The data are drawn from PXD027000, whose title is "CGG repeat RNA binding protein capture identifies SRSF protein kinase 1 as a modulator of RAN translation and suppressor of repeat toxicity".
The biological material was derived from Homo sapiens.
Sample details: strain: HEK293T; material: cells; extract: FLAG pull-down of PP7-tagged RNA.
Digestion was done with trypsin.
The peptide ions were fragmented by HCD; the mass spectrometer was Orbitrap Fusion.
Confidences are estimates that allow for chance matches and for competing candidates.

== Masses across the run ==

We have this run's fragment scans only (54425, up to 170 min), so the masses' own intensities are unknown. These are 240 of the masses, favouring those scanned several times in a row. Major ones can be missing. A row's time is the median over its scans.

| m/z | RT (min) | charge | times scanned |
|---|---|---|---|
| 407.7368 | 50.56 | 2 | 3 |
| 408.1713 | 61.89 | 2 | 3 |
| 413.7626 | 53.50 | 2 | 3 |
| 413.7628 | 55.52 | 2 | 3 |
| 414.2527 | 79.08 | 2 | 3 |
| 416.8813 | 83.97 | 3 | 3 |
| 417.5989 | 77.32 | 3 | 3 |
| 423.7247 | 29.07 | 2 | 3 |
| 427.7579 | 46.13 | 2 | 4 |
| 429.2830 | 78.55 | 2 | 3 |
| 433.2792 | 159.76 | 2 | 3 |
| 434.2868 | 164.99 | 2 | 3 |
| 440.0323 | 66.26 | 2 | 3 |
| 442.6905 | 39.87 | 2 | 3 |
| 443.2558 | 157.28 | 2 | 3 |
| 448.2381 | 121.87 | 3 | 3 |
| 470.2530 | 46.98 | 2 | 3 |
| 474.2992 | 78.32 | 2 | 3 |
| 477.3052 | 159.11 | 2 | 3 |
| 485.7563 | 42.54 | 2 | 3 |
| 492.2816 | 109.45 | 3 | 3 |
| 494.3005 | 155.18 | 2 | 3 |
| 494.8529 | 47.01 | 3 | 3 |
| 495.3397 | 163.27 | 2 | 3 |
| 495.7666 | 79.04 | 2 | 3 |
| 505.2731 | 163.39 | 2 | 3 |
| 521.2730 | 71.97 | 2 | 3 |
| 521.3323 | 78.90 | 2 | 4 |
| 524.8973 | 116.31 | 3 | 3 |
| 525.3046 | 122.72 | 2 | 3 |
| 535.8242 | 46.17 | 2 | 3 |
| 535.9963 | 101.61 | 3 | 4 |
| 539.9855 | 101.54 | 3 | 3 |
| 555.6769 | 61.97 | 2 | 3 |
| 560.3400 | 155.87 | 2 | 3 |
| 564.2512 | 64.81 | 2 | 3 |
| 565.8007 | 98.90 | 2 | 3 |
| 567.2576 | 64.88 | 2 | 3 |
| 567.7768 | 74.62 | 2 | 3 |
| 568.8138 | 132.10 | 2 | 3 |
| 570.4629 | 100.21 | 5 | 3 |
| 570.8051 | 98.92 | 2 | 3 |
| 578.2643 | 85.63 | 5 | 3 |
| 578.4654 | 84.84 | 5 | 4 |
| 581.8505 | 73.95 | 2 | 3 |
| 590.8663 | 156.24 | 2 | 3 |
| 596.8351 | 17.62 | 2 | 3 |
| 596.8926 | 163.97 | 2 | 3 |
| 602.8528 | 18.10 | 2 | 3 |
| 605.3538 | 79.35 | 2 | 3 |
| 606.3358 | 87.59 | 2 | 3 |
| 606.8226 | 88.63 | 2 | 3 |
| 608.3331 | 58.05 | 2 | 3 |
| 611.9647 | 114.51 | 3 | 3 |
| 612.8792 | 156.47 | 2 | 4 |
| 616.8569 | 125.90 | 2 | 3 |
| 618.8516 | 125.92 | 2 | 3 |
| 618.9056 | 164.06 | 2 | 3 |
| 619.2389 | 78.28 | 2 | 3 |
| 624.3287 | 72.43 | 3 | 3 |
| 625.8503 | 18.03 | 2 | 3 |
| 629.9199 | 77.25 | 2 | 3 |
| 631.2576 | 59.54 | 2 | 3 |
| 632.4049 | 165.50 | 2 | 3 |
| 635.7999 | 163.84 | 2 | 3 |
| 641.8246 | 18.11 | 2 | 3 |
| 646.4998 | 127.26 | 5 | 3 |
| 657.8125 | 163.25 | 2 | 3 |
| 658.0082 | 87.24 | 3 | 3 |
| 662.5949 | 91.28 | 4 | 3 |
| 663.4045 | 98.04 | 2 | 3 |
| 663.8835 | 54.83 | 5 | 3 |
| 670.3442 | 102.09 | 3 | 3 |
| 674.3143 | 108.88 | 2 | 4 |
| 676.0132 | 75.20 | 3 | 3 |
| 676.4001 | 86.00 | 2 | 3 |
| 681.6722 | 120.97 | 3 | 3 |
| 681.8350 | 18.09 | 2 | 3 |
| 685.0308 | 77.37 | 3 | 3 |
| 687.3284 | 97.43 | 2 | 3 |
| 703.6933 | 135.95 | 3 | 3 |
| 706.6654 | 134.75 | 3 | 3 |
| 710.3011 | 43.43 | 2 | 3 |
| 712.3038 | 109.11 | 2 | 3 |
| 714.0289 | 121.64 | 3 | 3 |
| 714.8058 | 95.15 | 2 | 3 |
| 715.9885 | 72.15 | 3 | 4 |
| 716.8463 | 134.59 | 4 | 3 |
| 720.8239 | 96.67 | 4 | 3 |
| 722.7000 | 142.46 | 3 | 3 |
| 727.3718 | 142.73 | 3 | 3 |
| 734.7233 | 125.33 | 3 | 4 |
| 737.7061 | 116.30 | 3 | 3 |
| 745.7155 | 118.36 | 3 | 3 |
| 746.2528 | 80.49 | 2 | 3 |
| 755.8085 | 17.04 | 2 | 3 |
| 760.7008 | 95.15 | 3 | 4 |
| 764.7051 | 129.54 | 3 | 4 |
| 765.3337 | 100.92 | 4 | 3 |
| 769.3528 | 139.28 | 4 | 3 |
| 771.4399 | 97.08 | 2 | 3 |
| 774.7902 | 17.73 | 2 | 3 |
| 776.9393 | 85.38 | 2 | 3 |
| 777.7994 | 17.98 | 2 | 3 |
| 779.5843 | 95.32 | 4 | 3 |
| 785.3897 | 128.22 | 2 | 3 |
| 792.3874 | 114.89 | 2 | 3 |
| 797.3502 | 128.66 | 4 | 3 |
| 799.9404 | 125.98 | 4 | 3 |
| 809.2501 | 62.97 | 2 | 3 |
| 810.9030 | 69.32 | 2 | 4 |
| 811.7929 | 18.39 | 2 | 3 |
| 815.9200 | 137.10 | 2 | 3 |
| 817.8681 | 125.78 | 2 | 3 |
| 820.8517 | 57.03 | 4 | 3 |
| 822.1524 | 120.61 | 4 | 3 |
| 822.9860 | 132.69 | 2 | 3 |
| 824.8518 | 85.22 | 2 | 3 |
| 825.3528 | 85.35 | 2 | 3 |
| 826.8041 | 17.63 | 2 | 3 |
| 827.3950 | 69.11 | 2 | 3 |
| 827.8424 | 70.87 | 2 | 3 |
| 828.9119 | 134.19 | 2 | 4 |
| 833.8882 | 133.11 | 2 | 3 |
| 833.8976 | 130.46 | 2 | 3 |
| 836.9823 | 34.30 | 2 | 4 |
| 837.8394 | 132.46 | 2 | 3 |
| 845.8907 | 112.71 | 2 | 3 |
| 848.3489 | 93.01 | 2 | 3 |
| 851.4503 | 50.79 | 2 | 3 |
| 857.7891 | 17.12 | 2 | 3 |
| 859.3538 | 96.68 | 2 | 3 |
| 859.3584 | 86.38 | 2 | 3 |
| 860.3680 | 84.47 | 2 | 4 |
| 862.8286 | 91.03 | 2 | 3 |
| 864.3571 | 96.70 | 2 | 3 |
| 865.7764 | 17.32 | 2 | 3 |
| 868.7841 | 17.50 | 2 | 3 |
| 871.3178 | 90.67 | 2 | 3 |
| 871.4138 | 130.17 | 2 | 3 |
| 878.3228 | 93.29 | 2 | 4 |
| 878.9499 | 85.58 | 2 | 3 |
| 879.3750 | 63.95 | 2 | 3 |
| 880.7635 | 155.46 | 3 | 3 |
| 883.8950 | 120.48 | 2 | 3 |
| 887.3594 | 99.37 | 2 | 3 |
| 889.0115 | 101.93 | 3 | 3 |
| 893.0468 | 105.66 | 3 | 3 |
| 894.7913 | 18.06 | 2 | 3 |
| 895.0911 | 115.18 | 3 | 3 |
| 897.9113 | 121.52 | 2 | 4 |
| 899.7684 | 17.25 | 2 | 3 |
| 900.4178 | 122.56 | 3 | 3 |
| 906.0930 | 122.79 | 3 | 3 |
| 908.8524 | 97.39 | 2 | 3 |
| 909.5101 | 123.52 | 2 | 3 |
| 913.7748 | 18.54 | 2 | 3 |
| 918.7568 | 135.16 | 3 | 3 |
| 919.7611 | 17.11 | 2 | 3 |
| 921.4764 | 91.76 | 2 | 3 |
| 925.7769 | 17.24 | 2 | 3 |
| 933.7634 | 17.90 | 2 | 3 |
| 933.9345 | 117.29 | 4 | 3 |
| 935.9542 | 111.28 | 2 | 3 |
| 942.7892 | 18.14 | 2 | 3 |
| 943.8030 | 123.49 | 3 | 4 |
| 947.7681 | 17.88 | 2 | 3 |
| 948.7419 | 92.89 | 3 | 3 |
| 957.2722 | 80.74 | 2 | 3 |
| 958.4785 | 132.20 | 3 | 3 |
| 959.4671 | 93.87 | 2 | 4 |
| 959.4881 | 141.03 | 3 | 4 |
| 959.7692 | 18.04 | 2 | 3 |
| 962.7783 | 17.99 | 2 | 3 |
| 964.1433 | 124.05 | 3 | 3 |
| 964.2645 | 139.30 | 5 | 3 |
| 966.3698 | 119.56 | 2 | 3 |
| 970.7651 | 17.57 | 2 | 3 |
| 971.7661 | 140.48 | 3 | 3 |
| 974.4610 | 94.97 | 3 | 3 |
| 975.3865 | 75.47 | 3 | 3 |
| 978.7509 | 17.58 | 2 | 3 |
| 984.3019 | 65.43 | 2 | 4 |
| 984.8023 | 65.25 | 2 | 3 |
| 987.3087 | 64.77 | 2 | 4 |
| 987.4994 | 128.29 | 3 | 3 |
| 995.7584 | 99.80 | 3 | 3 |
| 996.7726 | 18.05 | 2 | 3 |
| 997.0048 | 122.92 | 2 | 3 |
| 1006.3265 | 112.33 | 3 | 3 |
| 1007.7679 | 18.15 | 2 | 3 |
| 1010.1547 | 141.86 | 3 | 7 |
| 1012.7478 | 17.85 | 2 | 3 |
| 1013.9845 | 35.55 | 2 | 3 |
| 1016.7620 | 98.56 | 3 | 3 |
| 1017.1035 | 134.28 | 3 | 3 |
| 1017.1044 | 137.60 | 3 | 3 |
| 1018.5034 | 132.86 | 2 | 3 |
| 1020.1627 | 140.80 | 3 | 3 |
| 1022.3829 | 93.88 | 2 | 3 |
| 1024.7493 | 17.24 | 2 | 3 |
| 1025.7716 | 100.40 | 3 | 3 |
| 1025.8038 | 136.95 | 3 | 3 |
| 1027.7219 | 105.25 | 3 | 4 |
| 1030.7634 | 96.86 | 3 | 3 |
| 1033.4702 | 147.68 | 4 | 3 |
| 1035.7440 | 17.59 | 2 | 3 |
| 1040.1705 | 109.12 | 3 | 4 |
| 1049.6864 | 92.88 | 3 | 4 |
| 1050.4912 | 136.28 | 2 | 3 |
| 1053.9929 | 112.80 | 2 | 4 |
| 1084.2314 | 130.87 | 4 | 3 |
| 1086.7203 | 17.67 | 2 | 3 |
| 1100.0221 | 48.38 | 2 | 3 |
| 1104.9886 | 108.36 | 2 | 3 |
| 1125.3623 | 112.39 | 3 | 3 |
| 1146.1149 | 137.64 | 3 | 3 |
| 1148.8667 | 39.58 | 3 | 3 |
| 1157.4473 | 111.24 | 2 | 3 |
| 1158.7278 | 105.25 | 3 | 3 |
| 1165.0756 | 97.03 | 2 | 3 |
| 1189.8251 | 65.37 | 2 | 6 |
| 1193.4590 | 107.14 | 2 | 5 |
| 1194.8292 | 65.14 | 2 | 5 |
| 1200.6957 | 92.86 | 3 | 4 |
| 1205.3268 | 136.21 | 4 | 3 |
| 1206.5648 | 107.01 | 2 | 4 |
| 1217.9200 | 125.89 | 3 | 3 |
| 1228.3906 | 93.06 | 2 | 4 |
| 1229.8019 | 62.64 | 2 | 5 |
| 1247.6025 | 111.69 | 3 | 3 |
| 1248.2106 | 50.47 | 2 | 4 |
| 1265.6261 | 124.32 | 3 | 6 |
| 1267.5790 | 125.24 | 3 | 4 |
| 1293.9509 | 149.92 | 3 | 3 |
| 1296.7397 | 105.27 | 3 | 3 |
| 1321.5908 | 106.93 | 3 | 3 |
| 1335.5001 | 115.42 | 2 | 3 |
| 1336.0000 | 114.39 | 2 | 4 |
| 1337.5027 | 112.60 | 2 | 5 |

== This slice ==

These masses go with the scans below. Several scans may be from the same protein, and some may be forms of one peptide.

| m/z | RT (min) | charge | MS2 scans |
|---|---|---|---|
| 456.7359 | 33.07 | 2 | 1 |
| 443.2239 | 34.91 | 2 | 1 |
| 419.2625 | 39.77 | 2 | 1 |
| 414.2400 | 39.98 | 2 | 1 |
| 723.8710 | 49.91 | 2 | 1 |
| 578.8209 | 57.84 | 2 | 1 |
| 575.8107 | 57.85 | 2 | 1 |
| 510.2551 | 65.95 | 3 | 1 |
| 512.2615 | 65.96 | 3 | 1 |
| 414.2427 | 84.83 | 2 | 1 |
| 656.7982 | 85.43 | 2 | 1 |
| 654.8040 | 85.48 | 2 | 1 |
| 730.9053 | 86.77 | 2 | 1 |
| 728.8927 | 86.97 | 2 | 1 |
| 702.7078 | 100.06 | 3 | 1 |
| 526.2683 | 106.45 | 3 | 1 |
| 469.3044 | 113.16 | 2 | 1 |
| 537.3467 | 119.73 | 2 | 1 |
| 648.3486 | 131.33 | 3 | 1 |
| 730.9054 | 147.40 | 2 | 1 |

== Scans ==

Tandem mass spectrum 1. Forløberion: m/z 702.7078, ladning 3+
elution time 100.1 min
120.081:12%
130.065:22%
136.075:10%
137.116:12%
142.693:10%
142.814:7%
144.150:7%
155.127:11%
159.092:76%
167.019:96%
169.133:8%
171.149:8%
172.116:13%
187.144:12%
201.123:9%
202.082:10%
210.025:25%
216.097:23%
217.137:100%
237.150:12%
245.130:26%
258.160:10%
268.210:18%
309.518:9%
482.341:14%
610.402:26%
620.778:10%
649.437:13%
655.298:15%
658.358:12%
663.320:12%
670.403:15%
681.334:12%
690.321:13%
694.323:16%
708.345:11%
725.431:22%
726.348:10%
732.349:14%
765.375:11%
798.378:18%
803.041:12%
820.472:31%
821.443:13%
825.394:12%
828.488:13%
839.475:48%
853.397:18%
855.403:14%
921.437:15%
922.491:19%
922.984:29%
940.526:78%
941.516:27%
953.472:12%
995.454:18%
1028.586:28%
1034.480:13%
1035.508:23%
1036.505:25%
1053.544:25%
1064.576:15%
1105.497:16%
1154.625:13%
Leading candidate: MIQDGK[Label:13C(6)15N(2)]GDVTITNDGATILK[Label:13C(6)15N(2)], probability 0.90
From: T-complex protein 1 subunit delta (CCT4, P50991)
Peak annotations:
120.081:12% [?]
130.065:22% [?]
136.075:10% [?]
137.116:12% [y1-H2O]
142.693:10% [?]
142.814:7% [?]
144.150:7% [?]
155.127:11% [y1]
159.092:76% [?]
167.019:96% [?]
169.133:8% [?]
171.149:8% [?]
172.116:13% [?]
187.144:12% [?]
201.123:9% [?]
202.082:10% [?]
210.025:25% [?]
216.097:23% [?]
217.137:100% [a2]
237.150:12% [?]
245.130:26% [b2]
258.160:10% [?]
268.210:18% [y2]
309.518:9% [?]
482.341:14% [y4]
610.402:26% [y6]
620.778:10% [?]
649.437:13% [?]
655.298:15% [?]
658.358:12% [?]
663.320:12% [?]
670.403:15% [?]
681.334:12% [?]
690.321:13% [?]
694.323:16% [?]
708.345:11% [?]
725.431:22% [y7]
726.348:10% [?]
732.349:14% [?]
765.375:11% [?]
798.378:18% [?]
803.041:12% [?]
820.472:31% [?]
821.443:13% [?]
825.394:12% [?]
828.488:13% [?]
839.475:48% [y8]
853.397:18% [b8]
855.403:14% [?]
921.437:15% [?]
922.491:19% [y9-H2O]
922.984:29% [y18-NH3(2+)]
940.526:78% [y9]
941.516:27% [?]
953.472:12% [?]
995.454:18% [?]
1028.586:28% [?]
1034.480:13% [?]
1035.508:23% [b10-H2O]
1036.505:25% [b10-NH3]
1053.544:25% [?]
1064.576:15% [?]
1105.497:16% [?]
1154.625:13% [?]

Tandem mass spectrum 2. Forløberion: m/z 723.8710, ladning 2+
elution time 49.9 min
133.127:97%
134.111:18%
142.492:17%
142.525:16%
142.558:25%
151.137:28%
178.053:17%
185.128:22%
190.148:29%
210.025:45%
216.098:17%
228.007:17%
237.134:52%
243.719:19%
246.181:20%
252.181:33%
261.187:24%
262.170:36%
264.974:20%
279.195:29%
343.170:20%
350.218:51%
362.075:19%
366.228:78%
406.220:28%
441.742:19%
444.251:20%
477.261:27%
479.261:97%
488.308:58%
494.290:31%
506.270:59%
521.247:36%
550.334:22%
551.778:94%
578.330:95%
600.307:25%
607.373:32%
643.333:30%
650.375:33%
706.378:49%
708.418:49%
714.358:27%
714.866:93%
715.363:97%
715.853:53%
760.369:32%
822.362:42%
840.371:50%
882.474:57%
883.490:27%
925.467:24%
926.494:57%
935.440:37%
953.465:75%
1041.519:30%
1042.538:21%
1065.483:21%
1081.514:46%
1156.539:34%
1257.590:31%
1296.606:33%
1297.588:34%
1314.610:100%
Leading candidate: K[Label:2H(4)]GTDDSMTLQSQK[Label:2H(4)], probability 0.99
From: Histone deacetylase complex subunit SAP18 (SAP18, O00422)
Peak annotations:
133.127:97% [y1-H2O]
134.111:18% [y1-NH3]
142.492:17% [?]
142.525:16% [?]
142.558:25% [?]
151.137:28% [y1]
178.053:17% [?]
185.128:22% [?]
190.148:29% [b2]
210.025:45% [?]
216.098:17% [internal QS]
228.007:17% [?]
237.134:52% [?]
243.719:19% [?]
246.181:20% [?]
252.181:33% [?]
261.187:24% [y2-H2O]
262.170:36% [y2-NH3]
264.974:20% [?]
279.195:29% [y2]
343.170:20% [?]
350.218:51% [?]
362.075:19% [?]
366.228:78% [y3]
406.220:28% [b4]
441.742:19% [?]
444.251:20% [?]
477.261:27% [y4-NH3]
479.261:97% [?]
488.308:58% [?]
494.290:31% [y4]
506.270:59% [?]
521.247:36% [b5]
550.334:22% [?]
551.778:94% [?]
578.330:95% [?]
600.307:25% [?]
607.373:32% [y5]
643.333:30% [?]
650.375:33% [?]
706.378:49% [?]
708.418:49% [y6]
714.358:27% [?]
714.866:93% [precursor-H2O(2+)]
715.363:97% [precursor-NH3(2+)]
715.853:53% [?]
760.369:32% [?]
822.362:42% [b8-H2O]
840.371:50% [b8]
882.474:57% [?]
883.490:27% [?]
925.467:24% [?]
926.494:57% [y8]
935.440:37% [b9-H2O]
953.465:75% [b9]
1041.519:30% [y9]
1042.538:21% [?]
1065.483:21% [?]
1081.514:46% [b10]
1156.539:34% [y10]
1257.590:31% [y11]
1296.606:33% [b12]
1297.588:34% [y12-NH3]
1314.610:100% [y12]

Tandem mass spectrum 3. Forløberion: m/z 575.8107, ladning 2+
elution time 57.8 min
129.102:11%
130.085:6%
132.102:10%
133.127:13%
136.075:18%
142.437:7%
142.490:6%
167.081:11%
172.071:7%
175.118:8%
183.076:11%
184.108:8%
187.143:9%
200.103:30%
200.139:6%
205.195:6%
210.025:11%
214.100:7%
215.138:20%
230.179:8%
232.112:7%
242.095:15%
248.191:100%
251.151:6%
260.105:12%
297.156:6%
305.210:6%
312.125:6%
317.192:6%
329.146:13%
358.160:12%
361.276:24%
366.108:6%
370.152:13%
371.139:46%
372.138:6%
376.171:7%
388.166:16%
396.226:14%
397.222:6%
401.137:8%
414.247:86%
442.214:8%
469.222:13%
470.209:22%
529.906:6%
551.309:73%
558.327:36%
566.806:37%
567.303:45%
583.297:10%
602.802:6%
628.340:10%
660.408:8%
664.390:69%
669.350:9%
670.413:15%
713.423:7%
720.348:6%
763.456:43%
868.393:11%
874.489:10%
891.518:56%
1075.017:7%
Leading candidate: QMQVLHPAAR, probability 0.99
From: T-complex protein 1 subunit delta (CCT4, P50991)
Peak annotations:
129.102:11% [?]
130.085:6% [?]
132.102:10% [?]
133.127:13% [?]
136.075:18% [?]
142.437:7% [?]
142.490:6% [?]
167.081:11% [?]
172.071:7% [?]
175.118:8% [y1]
183.076:11% [?]
184.108:8% [?]
187.143:9% [?]
200.103:30% [?]
200.139:6% [?]
205.195:6% [?]
210.025:11% [?]
214.100:7% [?]
215.138:20% [?]
230.179:8% [?]
232.112:7% [a2]
242.095:15% [b2-H2O]
248.191:100% [?]
251.151:6% [internal LH]
260.105:12% [b2]
297.156:6% [?]
305.210:6% [?]
312.125:6% [?]
317.192:6% [y3]
329.146:13% [?]
358.160:12% [?]
361.276:24% [?]
366.108:6% [?]
370.152:13% [b3-H2O]
371.139:46% [b3-NH3]
372.138:6% [?]
376.171:7% [?]
388.166:16% [b3]
396.226:14% [?]
397.222:6% [y4-NH3]
401.137:8% [?]
414.247:86% [y4]
442.214:8% [?]
469.222:13% [b4-H2O]
470.209:22% [b4-NH3]
529.906:6% [?]
551.309:73% [y5]
558.327:36% [?]
566.806:37% [precursor-H2O(2+)]
567.303:45% [precursor-NH3(2+)]
583.297:10% [b5-NH3]
602.802:6% [?]
628.340:10% [?]
660.408:8% [?]
664.390:69% [y6]
669.350:9% [?]
670.413:15% [?]
713.423:7% [?]
720.348:6% [b6-NH3]
763.456:43% [y7]
868.393:11% [?]
874.489:10% [y8-NH3]
891.518:56% [y8]
1075.017:7% [?]

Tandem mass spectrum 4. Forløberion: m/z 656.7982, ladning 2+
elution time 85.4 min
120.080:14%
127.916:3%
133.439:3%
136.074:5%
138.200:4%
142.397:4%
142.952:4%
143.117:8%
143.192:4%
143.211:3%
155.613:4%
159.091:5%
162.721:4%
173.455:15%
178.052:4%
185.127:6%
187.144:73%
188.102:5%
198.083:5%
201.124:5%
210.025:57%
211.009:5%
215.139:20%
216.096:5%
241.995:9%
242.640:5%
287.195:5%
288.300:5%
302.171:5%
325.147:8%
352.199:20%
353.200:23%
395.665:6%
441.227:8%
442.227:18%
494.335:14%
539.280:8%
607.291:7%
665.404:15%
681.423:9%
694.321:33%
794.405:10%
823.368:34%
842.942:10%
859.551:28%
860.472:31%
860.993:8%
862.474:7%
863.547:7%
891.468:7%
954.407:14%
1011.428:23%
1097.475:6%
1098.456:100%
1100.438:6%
Leading candidate: TLSGMESYC[Carbamidomethyl]VR[Label:13C(6)15N(4)], probability 0.99
From: T-complex protein 1 subunit delta (CCT4, P50991)
Peak annotations:
120.080:14% [?]
127.916:3% [?]
133.439:3% [?]
136.074:5% [Imm-Y]
138.200:4% [?]
142.397:4% [?]
142.952:4% [?]
143.117:8% [?]
143.192:4% [?]
143.211:3% [?]
155.613:4% [?]
159.091:5% [?]
162.721:4% [?]
173.455:15% [?]
178.052:4% [?]
185.127:6% [y1]
187.144:73% [a2]
188.102:5% [?]
198.083:5% [?]
201.124:5% [internal LS]
210.025:57% [?]
211.009:5% [?]
215.139:20% [b2]
216.096:5% [?]
241.995:9% [?]
242.640:5% [?]
287.195:5% [?]
288.300:5% [?]
302.171:5% [b3]
325.147:8% [?]
352.199:20% [?]
353.200:23% [?]
395.665:6% [?]
441.227:8% [?]
442.227:18% [?]
494.335:14% [?]
539.280:8% [?]
607.291:7% [y4]
665.404:15% [?]
681.423:9% [?]
694.321:33% [y5]
794.405:10% [?]
823.368:34% [y6]
842.942:10% [?]
859.551:28% [?]
860.472:31% [?]
860.993:8% [?]
862.474:7% [?]
863.547:7% [?]
891.468:7% [?]
954.407:14% [y7]
1011.428:23% [y8]
1097.475:6% [?]
1098.456:100% [y9]
1100.438:6% [?]

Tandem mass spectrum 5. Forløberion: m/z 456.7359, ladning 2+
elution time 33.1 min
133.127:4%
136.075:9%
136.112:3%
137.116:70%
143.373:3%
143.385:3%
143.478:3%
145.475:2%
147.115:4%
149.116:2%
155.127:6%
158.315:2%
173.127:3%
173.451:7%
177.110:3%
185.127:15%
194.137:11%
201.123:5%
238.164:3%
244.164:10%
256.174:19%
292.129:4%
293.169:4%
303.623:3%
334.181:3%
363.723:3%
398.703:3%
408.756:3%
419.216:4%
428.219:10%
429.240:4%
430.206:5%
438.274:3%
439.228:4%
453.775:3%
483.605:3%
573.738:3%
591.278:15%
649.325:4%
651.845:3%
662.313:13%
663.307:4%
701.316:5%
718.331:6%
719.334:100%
Leading candidate: GK[Label:13C(6)15N(2)]GAYQDR[Label:13C(6)15N(4)], probability 0.99
From: T-complex protein 1 subunit delta (CCT4, P50991)
Peak annotations:
133.127:4% [?]
136.075:9% [Imm-Y]
136.112:3% [?]
137.116:70% [?]
143.373:3% [?]
143.385:3% [?]
143.478:3% [?]
145.475:2% [?]
147.115:4% [?]
149.116:2% [?]
155.127:6% [?]
158.315:2% [?]
173.127:3% [?]
173.451:7% [?]
177.110:3% [b2-NH3]
185.127:15% [y1]
194.137:11% [b2]
201.123:5% [?]
238.164:3% [?]
244.164:10% [?]
256.174:19% [?]
292.129:4% [internal YQ]
293.169:4% [?]
303.623:3% [?]
334.181:3% [?]
363.723:3% [?]
398.703:3% [?]
408.756:3% [?]
419.216:4% [y7-H2O(2+)]
428.219:10% [?]
429.240:4% [?]
430.206:5% [?]
438.274:3% [?]
439.228:4% [?]
453.775:3% [?]
483.605:3% [?]
573.738:3% [?]
591.278:15% [y4]
649.325:4% [?]
651.845:3% [?]
662.313:13% [y5]
663.307:4% [?]
701.316:5% [y6-H2O]
718.331:6% [?]
719.334:100% [y6]

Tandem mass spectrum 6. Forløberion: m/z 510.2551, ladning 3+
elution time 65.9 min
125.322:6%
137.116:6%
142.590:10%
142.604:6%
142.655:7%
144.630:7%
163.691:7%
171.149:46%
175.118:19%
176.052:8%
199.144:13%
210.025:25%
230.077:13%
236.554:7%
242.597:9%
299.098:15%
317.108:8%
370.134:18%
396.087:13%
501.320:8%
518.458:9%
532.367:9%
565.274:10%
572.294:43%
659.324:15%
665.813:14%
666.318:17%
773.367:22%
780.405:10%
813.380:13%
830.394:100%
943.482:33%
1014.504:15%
Leading candidate: VVDNSALGNSPYHR, probability 0.99
From: Large ribosomal subunit protein uL14m (MRPL14, Q6P1L8)
Peak annotations:
125.322:6% [?]
137.116:6% [?]
142.590:10% [?]
142.604:6% [?]
142.655:7% [?]
144.630:7% [?]
163.691:7% [?]
171.149:46% [a2]
175.118:19% [y1]
176.052:8% [?]
199.144:13% [b2]
210.025:25% [?]
230.077:13% [internal DN]
236.554:7% [?]
242.597:9% [?]
299.098:15% [internal DNS-H2O]
317.108:8% [internal DNS]
370.134:18% [?]
396.087:13% [?]
501.320:8% [?]
518.458:9% [?]
532.367:9% [?]
565.274:10% [?]
572.294:43% [y4]
659.324:15% [y5]
665.813:14% [y12(2+)]
666.318:17% [y12(2+) isotope]
773.367:22% [y6]
780.405:10% [?]
813.380:13% [y7-NH3]
830.394:100% [y7]
943.482:33% [y8]
1014.504:15% [y9]

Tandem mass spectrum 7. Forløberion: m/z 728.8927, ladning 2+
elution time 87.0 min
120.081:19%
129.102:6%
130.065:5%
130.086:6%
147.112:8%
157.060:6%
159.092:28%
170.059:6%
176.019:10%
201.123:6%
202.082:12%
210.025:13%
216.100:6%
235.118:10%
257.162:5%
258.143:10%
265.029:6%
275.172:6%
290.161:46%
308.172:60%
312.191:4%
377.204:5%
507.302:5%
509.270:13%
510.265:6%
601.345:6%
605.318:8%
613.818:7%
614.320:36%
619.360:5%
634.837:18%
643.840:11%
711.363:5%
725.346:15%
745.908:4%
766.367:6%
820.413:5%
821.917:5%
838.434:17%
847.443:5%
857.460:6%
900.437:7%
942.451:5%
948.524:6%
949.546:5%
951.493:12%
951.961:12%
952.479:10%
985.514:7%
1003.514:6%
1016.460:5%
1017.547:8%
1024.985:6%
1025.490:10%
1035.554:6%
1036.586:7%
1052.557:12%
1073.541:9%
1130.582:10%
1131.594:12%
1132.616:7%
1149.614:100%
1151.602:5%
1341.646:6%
Leading candidate: GIHPTIISESFQK, probability 0.99
From: T-complex protein 1 subunit delta (CCT4, P50991)
Peak annotations:
120.081:19% [Imm-F]
129.102:6% [y1-H2O]
130.065:5% [?]
130.086:6% [y1-NH3]
147.112:8% [y1]
157.060:6% [?]
159.092:28% [?]
170.059:6% [?]
176.019:10% [?]
201.123:6% [internal IS]
202.082:12% [?]
210.025:13% [?]
216.100:6% [?]
235.118:10% [internal HP]
257.162:5% [y2-H2O]
258.143:10% [y2-NH3]
265.029:6% [?]
275.172:6% [y2]
290.161:46% [b3-H2O]
308.172:60% [b3]
312.191:4% [internal PTI]
377.204:5% [?]
507.302:5% [?]
509.270:13% [y4]
510.265:6% [?]
601.345:6% [b6-H2O]
605.318:8% [?]
613.818:7% [?]
614.320:36% [?]
619.360:5% [b6]
634.837:18% [y11-H2O(2+)]
643.840:11% [y11(2+)]
711.363:5% [?]
725.346:15% [y6]
745.908:4% [?]
766.367:6% [?]
820.413:5% [y7-H2O]
821.917:5% [?]
838.434:17% [y7]
847.443:5% [?]
857.460:6% [?]
900.437:7% [?]
942.451:5% [?]
948.524:6% [b9]
949.546:5% [?]
951.493:12% [?]
951.961:12% [?]
952.479:10% [?]
985.514:7% [?]
1003.514:6% [?]
1016.460:5% [?]
1017.547:8% [b10-H2O]
1024.985:6% [?]
1025.490:10% [?]
1035.554:6% [b10]
1036.586:7% [?]
1052.557:12% [y9]
1073.541:9% [?]
1130.582:10% [?]
1131.594:12% [y10-H2O]
1132.616:7% [?]
1149.614:100% [y10]
1151.602:5% [?]
1341.646:6% [?]

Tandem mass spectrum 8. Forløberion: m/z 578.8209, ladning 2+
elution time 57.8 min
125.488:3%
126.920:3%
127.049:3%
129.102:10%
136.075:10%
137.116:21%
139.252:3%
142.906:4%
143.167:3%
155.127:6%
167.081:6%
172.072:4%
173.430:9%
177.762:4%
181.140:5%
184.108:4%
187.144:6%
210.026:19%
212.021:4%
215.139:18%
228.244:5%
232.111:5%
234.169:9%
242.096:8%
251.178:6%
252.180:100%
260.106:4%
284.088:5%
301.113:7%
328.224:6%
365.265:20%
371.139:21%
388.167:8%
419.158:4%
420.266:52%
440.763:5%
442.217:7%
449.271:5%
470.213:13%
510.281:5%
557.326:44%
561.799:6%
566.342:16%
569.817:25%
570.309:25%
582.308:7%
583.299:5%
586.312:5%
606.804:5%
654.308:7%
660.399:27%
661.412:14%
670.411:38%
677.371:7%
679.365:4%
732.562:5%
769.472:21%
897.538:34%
Against scan 3, this peptide measures about 6.02 Da heavier. Recurring here: that scan's b2 and b3. Shifted by that mass: that scan's y1 to 181.140, y4 to 420.266, y5 to 557.326, y6 to 670.411, y7 to 769.472.
Leading candidate: QMQVLHPAAR[Label:13C(6)], probability 0.99
From: T-complex protein 1 subunit delta (CCT4, P50991)
Peak annotations:
125.488:3% [?]
126.920:3% [?]
127.049:3% [?]
129.102:10% [?]
136.075:10% [?]
137.116:21% [?]
139.252:3% [?]
142.906:4% [?]
143.167:3% [?]
155.127:6% [?]
167.081:6% [?]
172.072:4% [?]
173.430:9% [?]
177.762:4% [?]
181.140:5% [y1]
184.108:4% [?]
187.144:6% [?]
210.026:19% [?]
212.021:4% [?]
215.139:18% [?]
228.244:5% [?]
232.111:5% [a2]
234.169:9% [?]
242.096:8% [b2-H2O]
251.178:6% [?]
252.180:100% [y2]
260.106:4% [b2]
284.088:5% [?]
301.113:7% [?]
328.224:6% [?]
365.265:20% [?]
371.139:21% [b3-NH3]
388.167:8% [b3]
419.158:4% [?]
420.266:52% [y4]
440.763:5% [y8-NH3(2+)]
442.217:7% [?]
449.271:5% [y8(2+)]
470.213:13% [b4-NH3]
510.281:5% [?]
557.326:44% [y5]
561.799:6% [?]
566.342:16% [?]
569.817:25% [precursor-H2O(2+)]
570.309:25% [precursor-NH3(2+)]
582.308:7% [b5-H2O]
583.299:5% [b5-NH3]
586.312:5% [?]
606.804:5% [?]
654.308:7% [?]
660.399:27% [?]
661.412:14% [?]
670.411:38% [y6]
677.371:7% [?]
679.365:4% [?]
732.562:5% [?]
769.472:21% [y7]
897.538:34% [y8]

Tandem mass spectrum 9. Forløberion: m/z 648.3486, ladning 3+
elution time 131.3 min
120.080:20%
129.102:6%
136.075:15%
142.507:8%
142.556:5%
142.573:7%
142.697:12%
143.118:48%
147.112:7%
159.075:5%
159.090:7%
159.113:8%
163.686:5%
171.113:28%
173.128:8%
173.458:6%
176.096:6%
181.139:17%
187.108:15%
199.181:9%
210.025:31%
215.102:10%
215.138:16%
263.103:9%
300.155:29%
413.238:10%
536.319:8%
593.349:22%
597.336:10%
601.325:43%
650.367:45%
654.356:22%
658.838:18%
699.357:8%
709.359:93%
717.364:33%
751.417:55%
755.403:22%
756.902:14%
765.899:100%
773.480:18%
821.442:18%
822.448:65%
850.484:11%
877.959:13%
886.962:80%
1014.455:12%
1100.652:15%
Leading candidate: GIEILTDMSR[Label:13C(6)]PVELSDR[Label:13C(6)], probability 0.99
From: T-complex protein 1 subunit delta (CCT4, P50991)
Peak annotations:
120.080:20% [?]
129.102:6% [?]
136.075:15% [?]
142.507:8% [?]
142.556:5% [?]
142.573:7% [?]
142.697:12% [?]
143.118:48% [a2]
147.112:7% [?]
159.075:5% [?]
159.090:7% [?]
159.113:8% [?]
163.686:5% [?]
171.113:28% [b2]
173.128:8% [?]
173.458:6% [?]
176.096:6% [?]
181.139:17% [y1]
187.108:15% [?]
199.181:9% [?]
210.025:31% [?]
215.102:10% [?]
215.138:16% [internal LT]
263.103:9% [?]
300.155:29% [b3]
413.238:10% [b4]
536.319:8% [?]
593.349:22% [?]
597.336:10% [?]
601.325:43% [y10(2+)]
650.367:45% [?]
654.356:22% [?]
658.838:18% [y11(2+)]
699.357:8% [?]
709.359:93% [y12(2+)]
717.364:33% [?]
751.417:55% [?]
755.403:22% [?]
756.902:14% [y13-H2O(2+)]
765.899:100% [y13(2+)]
773.480:18% [?]
821.442:18% [y7]
822.448:65% [y14(2+)]
850.484:11% [?]
877.959:13% [y15-H2O(2+)]
886.962:80% [y15(2+)]
1014.455:12% [?]
1100.652:15% [?]

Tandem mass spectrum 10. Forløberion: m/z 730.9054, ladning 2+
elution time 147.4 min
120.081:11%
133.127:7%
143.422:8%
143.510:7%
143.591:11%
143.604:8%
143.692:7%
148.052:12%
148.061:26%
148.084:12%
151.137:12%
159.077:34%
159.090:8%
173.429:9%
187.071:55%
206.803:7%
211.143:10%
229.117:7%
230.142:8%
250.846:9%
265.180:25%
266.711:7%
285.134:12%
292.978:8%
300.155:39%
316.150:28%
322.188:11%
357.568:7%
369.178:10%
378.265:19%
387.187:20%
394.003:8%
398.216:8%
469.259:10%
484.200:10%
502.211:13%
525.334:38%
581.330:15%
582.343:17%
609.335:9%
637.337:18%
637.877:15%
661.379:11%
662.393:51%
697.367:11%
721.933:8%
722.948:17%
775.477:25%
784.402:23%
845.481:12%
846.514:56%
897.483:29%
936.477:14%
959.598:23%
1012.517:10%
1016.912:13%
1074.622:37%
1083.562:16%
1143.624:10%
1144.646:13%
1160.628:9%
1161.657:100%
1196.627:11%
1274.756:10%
Leading candidate: DALSDLALHFLNK[Label:2H(4)], probability 0.99
From: T-complex protein 1 subunit delta (CCT4, P50991)
Peak annotations:
120.081:11% [Imm-F]
133.127:7% [y1-H2O]
143.422:8% [?]
143.510:7% [?]
143.591:11% [?]
143.604:8% [?]
143.692:7% [?]
148.052:12% [?]
148.061:26% [?]
148.084:12% [?]
151.137:12% [y1]
159.077:34% [a2]
159.090:8% [?]
173.429:9% [?]
187.071:55% [b2]
206.803:7% [?]
211.143:10% [?]
229.117:7% [internal DL]
230.142:8% [?]
250.846:9% [?]
265.180:25% [y2]
266.711:7% [?]
285.134:12% [internal HF]
292.978:8% [?]
300.155:39% [b3]
316.150:28% [internal LSD]
322.188:11% [internal ALH]
357.568:7% [?]
369.178:10% [b4-H2O]
378.265:19% [y3]
387.187:20% [b4]
394.003:8% [?]
398.216:8% [internal LHF]
469.259:10% [internal ALHF]
484.200:10% [b5-H2O]
502.211:13% [b5]
525.334:38% [y4]
581.330:15% [y10(2+)]
582.343:17% [?]
609.335:9% [?]
637.337:18% [?]
637.877:15% [y11(2+)]
661.379:11% [?]
662.393:51% [y5]
697.367:11% [?]
721.933:8% [?]
722.948:17% [?]
775.477:25% [y6]
784.402:23% [?]
845.481:12% [?]
846.514:56% [y7]
897.483:29% [?]
936.477:14% [b9]
959.598:23% [y8]
1012.517:10% [?]
1016.912:13% [?]
1074.622:37% [y9]
1083.562:16% [?]
1143.624:10% [?]
1144.646:13% [?]
1160.628:9% [?]
1161.657:100% [y10]
1196.627:11% [b11]
1274.756:10% [?]

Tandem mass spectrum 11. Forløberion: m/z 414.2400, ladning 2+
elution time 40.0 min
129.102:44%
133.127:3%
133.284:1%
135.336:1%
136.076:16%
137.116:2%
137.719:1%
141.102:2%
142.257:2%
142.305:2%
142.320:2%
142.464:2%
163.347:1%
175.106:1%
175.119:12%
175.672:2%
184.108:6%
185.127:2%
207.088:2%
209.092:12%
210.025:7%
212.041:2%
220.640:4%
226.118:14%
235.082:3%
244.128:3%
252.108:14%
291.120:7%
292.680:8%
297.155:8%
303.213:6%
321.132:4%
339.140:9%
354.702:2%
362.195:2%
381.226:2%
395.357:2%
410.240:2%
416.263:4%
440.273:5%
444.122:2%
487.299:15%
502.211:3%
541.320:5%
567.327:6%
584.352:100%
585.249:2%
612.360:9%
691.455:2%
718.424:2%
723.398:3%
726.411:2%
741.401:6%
Leading candidate: DKPAQIR, probability 0.80
From: T-complex protein 1 subunit delta (CCT4, P50991), if the peptide is right
Peak annotations:
129.102:44% [?]
133.127:3% [?]
133.284:1% [?]
135.336:1% [?]
136.076:16% [?]
137.116:2% [?]
137.719:1% [?]
141.102:2% [?]
142.257:2% [?]
142.305:2% [?]
142.320:2% [?]
142.464:2% [?]
163.347:1% [?]
175.106:1% [?]
175.119:12% [y1]
175.672:2% [?]
184.108:6% [?]
185.127:2% [?]
207.088:2% [?]
209.092:12% [?]
210.025:7% [?]
212.041:2% [?]
220.640:4% [?]
226.118:14% [b2-H2O]
235.082:3% [?]
244.128:3% [b2]
252.108:14% [?]
291.120:7% [?]
292.680:8% [y5(2+)]
297.155:8% [internal PAQ]
303.213:6% [?]
321.132:4% [?]
339.140:9% [?]
354.702:2% [?]
362.195:2% [?]
381.226:2% [?]
395.357:2% [?]
410.240:2% [internal PAQI]
416.263:4% [y3]
440.273:5% [?]
444.122:2% [?]
487.299:15% [y4]
502.211:3% [?]
541.320:5% [?]
567.327:6% [y5-NH3]
584.352:100% [y5]
585.249:2% [?]
612.360:9% [?]
691.455:2% [?]
718.424:2% [?]
723.398:3% [?]
726.411:2% [?]
741.401:6% [?]

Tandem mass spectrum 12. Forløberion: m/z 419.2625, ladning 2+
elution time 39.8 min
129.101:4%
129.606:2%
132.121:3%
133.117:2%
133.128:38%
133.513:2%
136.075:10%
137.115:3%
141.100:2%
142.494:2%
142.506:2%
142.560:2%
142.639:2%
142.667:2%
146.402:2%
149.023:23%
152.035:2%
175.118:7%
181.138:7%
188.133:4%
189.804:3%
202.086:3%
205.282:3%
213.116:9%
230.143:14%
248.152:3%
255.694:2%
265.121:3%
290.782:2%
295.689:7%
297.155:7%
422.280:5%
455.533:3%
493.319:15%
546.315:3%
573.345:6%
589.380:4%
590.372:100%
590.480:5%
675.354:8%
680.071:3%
Leading candidate: DK[Label:2H(4)]PAQIR[Label:13C(6)], probability 0.95
From: T-complex protein 1 subunit delta (CCT4, P50991)
Peak annotations:
129.101:4% [?]
129.606:2% [?]
132.121:3% [?]
133.117:2% [?]
133.128:38% [?]
133.513:2% [?]
136.075:10% [?]
137.115:3% [?]
141.100:2% [?]
142.494:2% [?]
142.506:2% [?]
142.560:2% [?]
142.639:2% [?]
142.667:2% [?]
146.402:2% [?]
149.023:23% [?]
152.035:2% [?]
175.118:7% [?]
181.138:7% [y1]
188.133:4% [?]
189.804:3% [?]
202.086:3% [?]
205.282:3% [?]
213.116:9% [?]
230.143:14% [b2-H2O]
248.152:3% [b2]
255.694:2% [?]
265.121:3% [?]
290.782:2% [?]
295.689:7% [y5(2+)]
297.155:7% [internal PAQ]
422.280:5% [y3]
455.533:3% [?]
493.319:15% [y4]
546.315:3% [?]
573.345:6% [y5-NH3]
589.380:4% [?]
590.372:100% [y5]
590.480:5% [?]
675.354:8% [?]
680.071:3% [?]

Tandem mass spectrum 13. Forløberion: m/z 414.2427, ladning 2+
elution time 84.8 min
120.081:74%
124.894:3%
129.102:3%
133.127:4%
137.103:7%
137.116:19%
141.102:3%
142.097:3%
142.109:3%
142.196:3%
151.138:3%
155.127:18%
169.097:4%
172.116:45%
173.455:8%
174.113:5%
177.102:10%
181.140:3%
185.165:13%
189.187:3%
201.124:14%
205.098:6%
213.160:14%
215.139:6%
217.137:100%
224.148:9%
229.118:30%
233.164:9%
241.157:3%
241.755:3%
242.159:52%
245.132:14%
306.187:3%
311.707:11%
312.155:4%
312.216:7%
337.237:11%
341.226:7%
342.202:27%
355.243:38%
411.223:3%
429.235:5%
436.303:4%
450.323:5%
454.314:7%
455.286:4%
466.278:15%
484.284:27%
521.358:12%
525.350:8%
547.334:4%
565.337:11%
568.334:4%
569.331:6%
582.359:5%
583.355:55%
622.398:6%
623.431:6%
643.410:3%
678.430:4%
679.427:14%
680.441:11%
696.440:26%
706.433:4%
Leading candidate: MLVELSK[Label:13C(6)15N(2)], probability 0.99
From: T-complex protein 1 subunit delta (CCT4, P50991)
Peak annotations:
120.081:74% [?]
124.894:3% [?]
129.102:3% [?]
133.127:4% [?]
137.103:7% [?]
137.116:19% [y1-H2O]
141.102:3% [?]
142.097:3% [?]
142.109:3% [?]
142.196:3% [?]
151.138:3% [?]
155.127:18% [y1]
169.097:4% [?]
172.116:45% [?]
173.455:8% [?]
174.113:5% [?]
177.102:10% [?]
181.140:3% [?]
185.165:13% [internal LV-CO]
189.187:3% [?]
201.124:14% [internal LS]
205.098:6% [?]
213.160:14% [internal LV]
215.139:6% [?]
217.137:100% [a2]
224.148:9% [y2-H2O]
229.118:30% [internal VE]
233.164:9% [?]
241.157:3% [?]
241.755:3% [?]
242.159:52% [y2]
245.132:14% [b2]
306.187:3% [?]
311.707:11% [?]
312.155:4% [?]
312.216:7% [?]
337.237:11% [?]
341.226:7% [?]
342.202:27% [internal LVE]
355.243:38% [y3]
411.223:3% [?]
429.235:5% [internal VELS]
436.303:4% [?]
450.323:5% [?]
454.314:7% [?]
455.286:4% [internal LVEL]
466.278:15% [y4-H2O]
484.284:27% [y4]
521.358:12% [?]
525.350:8% [?]
547.334:4% [?]
565.337:11% [?]
568.334:4% [?]
569.331:6% [?]
582.359:5% [?]
583.355:55% [y5]
622.398:6% [?]
623.431:6% [?]
643.410:3% [?]
678.430:4% [y6-H2O]
679.427:14% [?]
680.441:11% [?]
696.440:26% [y6]
706.433:4% [?]

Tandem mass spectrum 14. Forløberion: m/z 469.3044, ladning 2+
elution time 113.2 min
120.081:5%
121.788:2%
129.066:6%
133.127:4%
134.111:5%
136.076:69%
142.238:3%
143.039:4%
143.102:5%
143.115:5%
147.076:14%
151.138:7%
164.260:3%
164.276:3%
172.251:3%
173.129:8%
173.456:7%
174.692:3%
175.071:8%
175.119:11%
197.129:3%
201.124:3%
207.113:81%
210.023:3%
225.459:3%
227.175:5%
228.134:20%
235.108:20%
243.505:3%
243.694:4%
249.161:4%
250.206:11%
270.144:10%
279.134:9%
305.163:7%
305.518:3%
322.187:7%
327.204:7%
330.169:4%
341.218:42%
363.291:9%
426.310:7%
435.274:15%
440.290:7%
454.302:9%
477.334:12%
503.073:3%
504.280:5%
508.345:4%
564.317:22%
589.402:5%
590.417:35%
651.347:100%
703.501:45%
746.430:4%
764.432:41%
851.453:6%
Leading candidate: AYILNLVK[Label:2H(4)], probability 0.99
From: T-complex protein 1 subunit delta (CCT4, P50991)
Peak annotations:
120.081:5% [?]
121.788:2% [?]
129.066:6% [?]
133.127:4% [y1-H2O]
134.111:5% [y1-NH3]
136.076:69% [Imm-Y]
142.238:3% [?]
143.039:4% [?]
143.102:5% [?]
143.115:5% [?]
147.076:14% [?]
151.138:7% [y1]
164.260:3% [?]
164.276:3% [?]
172.251:3% [?]
173.129:8% [?]
173.456:7% [?]
174.692:3% [?]
175.071:8% [?]
175.119:11% [?]
197.129:3% [?]
201.124:3% [?]
207.113:81% [a2]
210.023:3% [?]
225.459:3% [?]
227.175:5% [?]
228.134:20% [?]
235.108:20% [b2]
243.505:3% [?]
243.694:4% [?]
249.161:4% [?]
250.206:11% [y2]
270.144:10% [?]
279.134:9% [?]
305.163:7% [?]
305.518:3% [?]
322.187:7% [?]
327.204:7% [internal NLV]
330.169:4% [?]
341.218:42% [internal ILN]
363.291:9% [y3]
426.310:7% [?]
435.274:15% [?]
440.290:7% [internal LNLV]
454.302:9% [internal ILNL]
477.334:12% [y4]
503.073:3% [?]
504.280:5% [internal YILN]
508.345:4% [?]
564.317:22% [?]
589.402:5% [?]
590.417:35% [y5]
651.347:100% [?]
703.501:45% [y6]
746.430:4% [?]
764.432:41% [?]
851.453:6% [?]

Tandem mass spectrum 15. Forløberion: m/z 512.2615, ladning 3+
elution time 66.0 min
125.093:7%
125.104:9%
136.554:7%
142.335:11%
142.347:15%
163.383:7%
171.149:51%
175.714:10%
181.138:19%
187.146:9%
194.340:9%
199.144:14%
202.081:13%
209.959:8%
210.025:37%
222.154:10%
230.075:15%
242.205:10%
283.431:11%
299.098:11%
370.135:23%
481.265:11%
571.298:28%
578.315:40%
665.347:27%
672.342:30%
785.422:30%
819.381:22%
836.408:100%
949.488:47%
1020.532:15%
Against scan 6, this peptide measures about 6.02 Da heavier. Shared peaks include scan 6's b2. Moved by the same mass: scan 6's y1 to 181.138, y4 to 578.315, y5 to 665.347, y7 to 836.408, y8 to 949.488.
Leading candidate: VVDNSALGNSPYHR[Label:13C(6)], probability 0.99
From: Large ribosomal subunit protein uL14m (MRPL14, Q6P1L8)
Peak annotations:
125.093:7% [?]
125.104:9% [?]
136.554:7% [?]
142.335:11% [?]
142.347:15% [?]
163.383:7% [?]
171.149:51% [a2]
175.714:10% [?]
181.138:19% [y1]
187.146:9% [?]
194.340:9% [?]
199.144:14% [b2]
202.081:13% [internal NS]
209.959:8% [?]
210.025:37% [?]
222.154:10% [?]
230.075:15% [internal DN]
242.205:10% [?]
283.431:11% [?]
299.098:11% [?]
370.135:23% [?]
481.265:11% [y3]
571.298:28% [?]
578.315:40% [y4]
665.347:27% [y5]
672.342:30% [?]
785.422:30% [?]
819.381:22% [y7-NH3]
836.408:100% [y7]
949.488:47% [y8]
1020.532:15% [y9]

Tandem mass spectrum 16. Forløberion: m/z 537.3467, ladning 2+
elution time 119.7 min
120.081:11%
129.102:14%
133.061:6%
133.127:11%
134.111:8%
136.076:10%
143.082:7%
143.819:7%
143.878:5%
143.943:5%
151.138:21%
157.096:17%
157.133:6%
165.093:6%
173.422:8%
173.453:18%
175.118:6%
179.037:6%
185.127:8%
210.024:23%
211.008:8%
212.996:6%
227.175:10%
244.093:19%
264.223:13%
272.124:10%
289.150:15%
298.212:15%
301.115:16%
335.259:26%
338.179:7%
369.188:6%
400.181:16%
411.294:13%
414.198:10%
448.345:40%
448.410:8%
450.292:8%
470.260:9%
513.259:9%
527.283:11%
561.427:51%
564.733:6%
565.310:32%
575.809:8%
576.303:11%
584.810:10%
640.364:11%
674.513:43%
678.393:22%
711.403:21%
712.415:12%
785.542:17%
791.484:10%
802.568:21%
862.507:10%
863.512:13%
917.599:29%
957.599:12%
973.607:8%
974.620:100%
Leading candidate: VGDQILLAIK[Label:2H(4)], probability 0.99
From: Large ribosomal subunit protein uL14m (MRPL14, Q6P1L8)
Peak annotations:
120.081:11% [?]
129.102:14% [a2]
133.061:6% [?]
133.127:11% [y1-H2O]
134.111:8% [y1-NH3]
136.076:10% [?]
143.082:7% [?]
143.819:7% [?]
143.878:5% [?]
143.943:5% [?]
151.138:21% [y1]
157.096:17% [b2]
157.133:6% [internal LA-CO]
165.093:6% [?]
173.422:8% [?]
173.453:18% [?]
175.118:6% [?]
179.037:6% [?]
185.127:8% [internal LA]
210.024:23% [?]
211.008:8% [?]
212.996:6% [?]
227.175:10% [internal IL]
244.093:19% [internal DQ]
264.223:13% [y2]
272.124:10% [b3]
289.150:15% [?]
298.212:15% [internal LLA]
301.115:16% [internal GDQ]
335.259:26% [y3]
338.179:7% [?]
369.188:6% [?]
400.181:16% [b4]
411.294:13% [internal ILLA]
414.198:10% [internal GDQI]
448.345:40% [y4]
448.410:8% [?]
450.292:8% [y8-H2O(2+)]
470.260:9% [internal DQIL]
513.259:9% [b5]
527.283:11% [?]
561.427:51% [y5]
564.733:6% [?]
565.310:32% [?]
575.809:8% [?]
576.303:11% [?]
584.810:10% [?]
640.364:11% [?]
674.513:43% [y6]
678.393:22% [?]
711.403:21% [?]
712.415:12% [?]
785.542:17% [y7-NH3]
791.484:10% [?]
802.568:21% [y7]
862.507:10% [?]
863.512:13% [?]
917.599:29% [y8]
957.599:12% [y9-NH3]
973.607:8% [?]
974.620:100% [y9]

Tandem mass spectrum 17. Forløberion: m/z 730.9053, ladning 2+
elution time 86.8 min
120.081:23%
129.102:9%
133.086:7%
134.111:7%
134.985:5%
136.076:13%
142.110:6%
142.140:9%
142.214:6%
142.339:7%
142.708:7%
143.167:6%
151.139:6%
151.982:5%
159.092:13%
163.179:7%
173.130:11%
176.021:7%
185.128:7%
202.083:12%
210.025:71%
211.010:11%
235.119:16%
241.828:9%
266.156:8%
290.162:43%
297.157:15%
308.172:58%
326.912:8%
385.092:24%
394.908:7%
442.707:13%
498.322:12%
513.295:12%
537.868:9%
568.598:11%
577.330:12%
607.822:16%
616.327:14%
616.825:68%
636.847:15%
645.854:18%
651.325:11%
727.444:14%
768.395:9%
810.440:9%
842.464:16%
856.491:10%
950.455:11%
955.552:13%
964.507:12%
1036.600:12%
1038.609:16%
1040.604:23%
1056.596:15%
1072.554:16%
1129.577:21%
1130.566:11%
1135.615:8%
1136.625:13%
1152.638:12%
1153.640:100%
Compared with scan 7, the neutral mass is about 4.03 Da heavier. The peaks in common include that scan's b3. Moved by the same mass: that scan's y1 to 151.139, y4 to 513.295, y7 to 842.464, y9 to 1056.596, y10 to 1153.640.
Leading candidate: GIHPTIISESFQK[Label:2H(4)], probability 0.99
From: T-complex protein 1 subunit delta (CCT4, P50991)
Peak annotations:
120.081:23% [Imm-F]
129.102:9% [?]
133.086:7% [?]
134.111:7% [y1-NH3]
134.985:5% [?]
136.076:13% [?]
142.110:6% [?]
142.140:9% [?]
142.214:6% [?]
142.339:7% [?]
142.708:7% [?]
143.167:6% [?]
151.139:6% [y1]
151.982:5% [?]
159.092:13% [?]
163.179:7% [?]
173.130:11% [?]
176.021:7% [?]
185.128:7% [?]
202.083:12% [?]
210.025:71% [?]
211.010:11% [?]
235.119:16% [?]
241.828:9% [?]
266.156:8% [?]
290.162:43% [b3-H2O]
297.157:15% [?]
308.172:58% [b3]
326.912:8% [?]
385.092:24% [?]
394.908:7% [?]
442.707:13% [?]
498.322:12% [?]
513.295:12% [y4]
537.868:9% [?]
568.598:11% [?]
577.330:12% [y10(2+)]
607.822:16% [?]
616.327:14% [?]
616.825:68% [?]
636.847:15% [y11-H2O(2+)]
645.854:18% [y11(2+)]
651.325:11% [?]
727.444:14% [?]
768.395:9% [?]
810.440:9% [?]
842.464:16% [y7]
856.491:10% [?]
950.455:11% [?]
955.552:13% [y8]
964.507:12% [?]
1036.600:12% [?]
1038.609:16% [?]
1040.604:23% [?]
1056.596:15% [y9]
1072.554:16% [?]
1129.577:21% [?]
1130.566:11% [?]
1135.615:8% [y10-H2O]
1136.625:13% [y10-NH3]
1152.638:12% [?]
1153.640:100% [y10]

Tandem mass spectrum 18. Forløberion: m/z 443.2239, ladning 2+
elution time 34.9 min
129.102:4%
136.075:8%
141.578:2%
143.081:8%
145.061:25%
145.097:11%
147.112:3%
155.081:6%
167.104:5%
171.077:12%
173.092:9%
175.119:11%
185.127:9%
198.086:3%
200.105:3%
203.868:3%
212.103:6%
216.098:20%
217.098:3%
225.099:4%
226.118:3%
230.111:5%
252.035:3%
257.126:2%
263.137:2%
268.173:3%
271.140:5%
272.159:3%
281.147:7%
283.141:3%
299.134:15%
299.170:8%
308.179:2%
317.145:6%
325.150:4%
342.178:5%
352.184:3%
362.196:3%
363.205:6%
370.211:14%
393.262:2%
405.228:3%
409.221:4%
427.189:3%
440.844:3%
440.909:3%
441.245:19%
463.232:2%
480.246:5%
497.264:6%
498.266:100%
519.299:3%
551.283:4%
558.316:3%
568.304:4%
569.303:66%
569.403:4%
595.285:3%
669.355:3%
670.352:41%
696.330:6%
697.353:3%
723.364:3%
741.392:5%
Leading candidate: SGATAGAAGGR[Label:13C(6)15N(4)], probability 0.99
From: T-complex protein 1 subunit delta (CCT4, P50991)
Peak annotations:
129.102:4% [?]
136.075:8% [?]
141.578:2% [?]
143.081:8% [internal AA]
145.061:25% [b2]
145.097:11% [internal AT-CO]
147.112:3% [?]
155.081:6% [internal AT-H2O]
167.104:5% [?]
171.077:12% [?]
173.092:9% [internal AT]
175.119:11% [?]
185.127:9% [y1]
198.086:3% [b3-H2O]
200.105:3% [internal AGA]
203.868:3% [?]
212.103:6% [internal GAT-H2O]
216.098:20% [b3]
217.098:3% [?]
225.099:4% [?]
226.118:3% [?]
230.111:5% [internal GAT]
252.035:3% [?]
257.126:2% [internal GAAG]
263.137:2% [?]
268.173:3% [?]
271.140:5% [internal AGAA]
272.159:3% [?]
281.147:7% [?]
283.141:3% [?]
299.134:15% [b4-H2O]
299.170:8% [y3]
308.179:2% [?]
317.145:6% [b4]
325.150:4% [?]
342.178:5% [?]
352.184:3% [?]
362.196:3% [y9-H2O(2+)]
363.205:6% [?]
370.211:14% [y4]
393.262:2% [?]
405.228:3% [?]
409.221:4% [?]
427.189:3% [?]
440.844:3% [?]
440.909:3% [?]
441.245:19% [y5]
463.232:2% [?]
480.246:5% [?]
497.264:6% [?]
498.266:100% [y6]
519.299:3% [?]
551.283:4% [?]
558.316:3% [?]
568.304:4% [?]
569.303:66% [y7]
569.403:4% [?]
595.285:3% [?]
669.355:3% [?]
670.352:41% [y8]
696.330:6% [?]
697.353:3% [?]
723.364:3% [?]
741.392:5% [y9]

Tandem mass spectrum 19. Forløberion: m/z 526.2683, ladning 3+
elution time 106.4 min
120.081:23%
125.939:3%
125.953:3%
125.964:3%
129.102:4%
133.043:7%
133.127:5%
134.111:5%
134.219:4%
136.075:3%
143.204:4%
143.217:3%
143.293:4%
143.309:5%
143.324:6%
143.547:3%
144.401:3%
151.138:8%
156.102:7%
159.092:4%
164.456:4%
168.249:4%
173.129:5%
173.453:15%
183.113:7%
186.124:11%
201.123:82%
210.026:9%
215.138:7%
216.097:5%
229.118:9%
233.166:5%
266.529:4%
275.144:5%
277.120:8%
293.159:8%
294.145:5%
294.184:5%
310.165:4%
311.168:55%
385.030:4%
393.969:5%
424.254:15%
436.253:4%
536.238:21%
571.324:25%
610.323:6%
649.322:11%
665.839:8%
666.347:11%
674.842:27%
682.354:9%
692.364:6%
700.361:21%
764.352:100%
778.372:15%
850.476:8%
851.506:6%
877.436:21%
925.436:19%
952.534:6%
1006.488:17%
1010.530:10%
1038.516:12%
Leading candidate: DIER[Label:13C(6)]EDIEFIC[Carbamidomethyl]K[Label:2H(4)], probability 0.99
From: T-complex protein 1 subunit delta (CCT4, P50991)
Peak annotations:
120.081:23% [Imm-F]
125.939:3% [?]
125.953:3% [?]
125.964:3% [?]
129.102:4% [?]
133.043:7% [Imm-C(cam)]
133.127:5% [y1-H2O]
134.111:5% [y1-NH3]
134.219:4% [?]
136.075:3% [?]
143.204:4% [?]
143.217:3% [?]
143.293:4% [?]
143.309:5% [?]
143.324:6% [?]
143.547:3% [?]
144.401:3% [?]
151.138:8% [y1]
156.102:7% [?]
159.092:4% [?]
164.456:4% [?]
168.249:4% [?]
173.129:5% [?]
173.453:15% [?]
183.113:7% [?]
186.124:11% [?]
201.123:82% [a2]
210.026:9% [?]
215.138:7% [?]
216.097:5% [?]
229.118:9% [b2]
233.166:5% [?]
266.529:4% [?]
275.144:5% [?]
277.120:8% [internal EF]
293.159:8% [y2-H2O]
294.145:5% [y2-NH3]
294.184:5% [?]
310.165:4% [?]
311.168:55% [y2]
385.030:4% [?]
393.969:5% [?]
424.254:15% [y3]
436.253:4% [?]
536.238:21% [internal ER[Label:13C(6)]ED]
571.324:25% [y4]
610.323:6% [y9(2+)]
649.322:11% [b5]
665.839:8% [y10-H2O(2+)]
666.347:11% [?]
674.842:27% [y10(2+)]
682.354:9% [y5-H2O]
692.364:6% [?]
700.361:21% [y5]
764.352:100% [b6]
778.372:15% [?]
850.476:8% [?]
851.506:6% [?]
877.436:21% [b7]
925.436:19% [?]
952.534:6% [?]
1006.488:17% [b8]
1010.530:10% [?]
1038.516:12% [?]

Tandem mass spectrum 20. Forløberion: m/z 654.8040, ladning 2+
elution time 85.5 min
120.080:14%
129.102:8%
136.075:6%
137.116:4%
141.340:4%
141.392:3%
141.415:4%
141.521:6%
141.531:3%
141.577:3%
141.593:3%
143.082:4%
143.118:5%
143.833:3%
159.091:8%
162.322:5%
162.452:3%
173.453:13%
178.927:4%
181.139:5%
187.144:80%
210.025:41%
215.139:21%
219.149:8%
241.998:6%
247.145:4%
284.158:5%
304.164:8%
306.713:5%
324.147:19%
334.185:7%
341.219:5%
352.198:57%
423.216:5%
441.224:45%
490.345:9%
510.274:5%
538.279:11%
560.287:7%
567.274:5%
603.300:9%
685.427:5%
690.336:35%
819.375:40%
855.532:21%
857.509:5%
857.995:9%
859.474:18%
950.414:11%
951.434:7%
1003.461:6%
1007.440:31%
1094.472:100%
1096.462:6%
Against scan 4, the neutral mass is about 3.99 Da lighter. Recurring here: that scan's b2. Shifted by that mass: that scan's y1 to 181.139, y4 to 603.300, y5 to 690.336, y6 to 819.375, y7 to 950.414.
Leading candidate: TLSGMESYC[Carbamidomethyl]VR[Label:13C(6)], probability 0.99
From: T-complex protein 1 subunit delta (CCT4, P50991)
Peak annotations:
120.080:14% [?]
129.102:8% [?]
136.075:6% [Imm-Y]
137.116:4% [?]
141.340:4% [?]
141.392:3% [?]
141.415:4% [?]
141.521:6% [?]
141.531:3% [?]
141.577:3% [?]
141.593:3% [?]
143.082:4% [?]
143.118:5% [?]
143.833:3% [?]
159.091:8% [?]
162.322:5% [?]
162.452:3% [?]
173.453:13% [?]
178.927:4% [?]
181.139:5% [y1]
187.144:80% [a2]
210.025:41% [?]
215.139:21% [b2]
219.149:8% [?]
241.998:6% [?]
247.145:4% [?]
284.158:5% [b3-H2O]
304.164:8% [?]
306.713:5% [?]
324.147:19% [?]
334.185:7% [?]
341.219:5% [?]
352.198:57% [?]
423.216:5% [y3-NH3]
441.224:45% [?]
490.345:9% [?]
510.274:5% [?]
538.279:11% [?]
560.287:7% [?]
567.274:5% [?]
603.300:9% [y4]
685.427:5% [?]
690.336:35% [y5]
819.375:40% [y6]
855.532:21% [?]
857.509:5% [?]
857.995:9% [?]
859.474:18% [?]
950.414:11% [y7]
951.434:7% [?]
1003.461:6% [?]
1007.440:31% [y8]
1094.472:100% [y9]
1096.462:6% [?]

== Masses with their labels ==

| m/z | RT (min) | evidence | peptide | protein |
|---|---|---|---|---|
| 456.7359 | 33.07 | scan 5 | GK[Label:13C(6)15N(2)]GAYQDR[Label:13C(6)15N(4)] | CCT4 |
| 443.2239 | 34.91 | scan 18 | SGATAGAAGGR[Label:13C(6)15N(4)] | CCT4 |
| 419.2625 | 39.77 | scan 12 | DK[Label:2H(4)]PAQIR[Label:13C(6)] | CCT4 |
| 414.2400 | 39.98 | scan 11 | DKPAQIR (uncertain) | CCT4, if the peptide is right |
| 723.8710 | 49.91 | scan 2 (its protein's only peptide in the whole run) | K[Label:2H(4)]GTDDSMTLQSQK[Label:2H(4)] | SAP18 (rests on one peptide) |
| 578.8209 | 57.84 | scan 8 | QMQVLHPAAR[Label:13C(6)] | CCT4 |
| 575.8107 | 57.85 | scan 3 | QMQVLHPAAR | CCT4 |
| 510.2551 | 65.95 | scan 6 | VVDNSALGNSPYHR | MRPL14 |
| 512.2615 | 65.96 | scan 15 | VVDNSALGNSPYHR[Label:13C(6)] | MRPL14 |
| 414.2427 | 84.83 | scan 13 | MLVELSK[Label:13C(6)15N(2)] | CCT4 |
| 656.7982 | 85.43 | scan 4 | TLSGMESYC[Carbamidomethyl]VR[Label:13C(6)15N(4)] | CCT4 |
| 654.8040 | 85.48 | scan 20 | TLSGMESYC[Carbamidomethyl]VR[Label:13C(6)] | CCT4 |
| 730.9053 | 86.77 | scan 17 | GIHPTIISESFQK[Label:2H(4)] | CCT4 |
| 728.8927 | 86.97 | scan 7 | GIHPTIISESFQK | CCT4 |
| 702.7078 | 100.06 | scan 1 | MIQDGK[Label:13C(6)15N(2)]GDVTITNDGATILK[Label:13C(6)15N(2)] | CCT4 |
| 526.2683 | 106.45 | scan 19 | DIER[Label:13C(6)]EDIEFIC[Carbamidomethyl]K[Label:2H(4)] | CCT4 |
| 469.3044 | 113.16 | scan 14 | AYILNLVK[Label:2H(4)] | CCT4 |
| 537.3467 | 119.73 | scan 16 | VGDQILLAIK[Label:2H(4)] | MRPL14 |
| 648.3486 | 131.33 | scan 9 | GIEILTDMSR[Label:13C(6)]PVELSDR[Label:13C(6)] | CCT4 |
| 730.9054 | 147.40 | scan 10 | DALSDLALHFLNK[Label:2H(4)] | CCT4 |

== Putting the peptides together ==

- Scans 1, 3, 4, 5, 7, 8, 9, 10, 12, 13, 14, 17, 18, 19 and 20: 12 peptides of T-complex protein 1 subunit delta (CCT4, P50991). These scans cover residues 9-34, 60-96, 127-139, 144-160, 281-288, 307-319, 327-338 and 442-452 of its 539 residues. Scan 11 may belong here too.
- Scans 6, 15 and 16: 2 peptides of Large ribosomal subunit protein uL14m (MRPL14, Q6P1L8). These scans cover residues 40-53 and 69-78 of its 145 residues.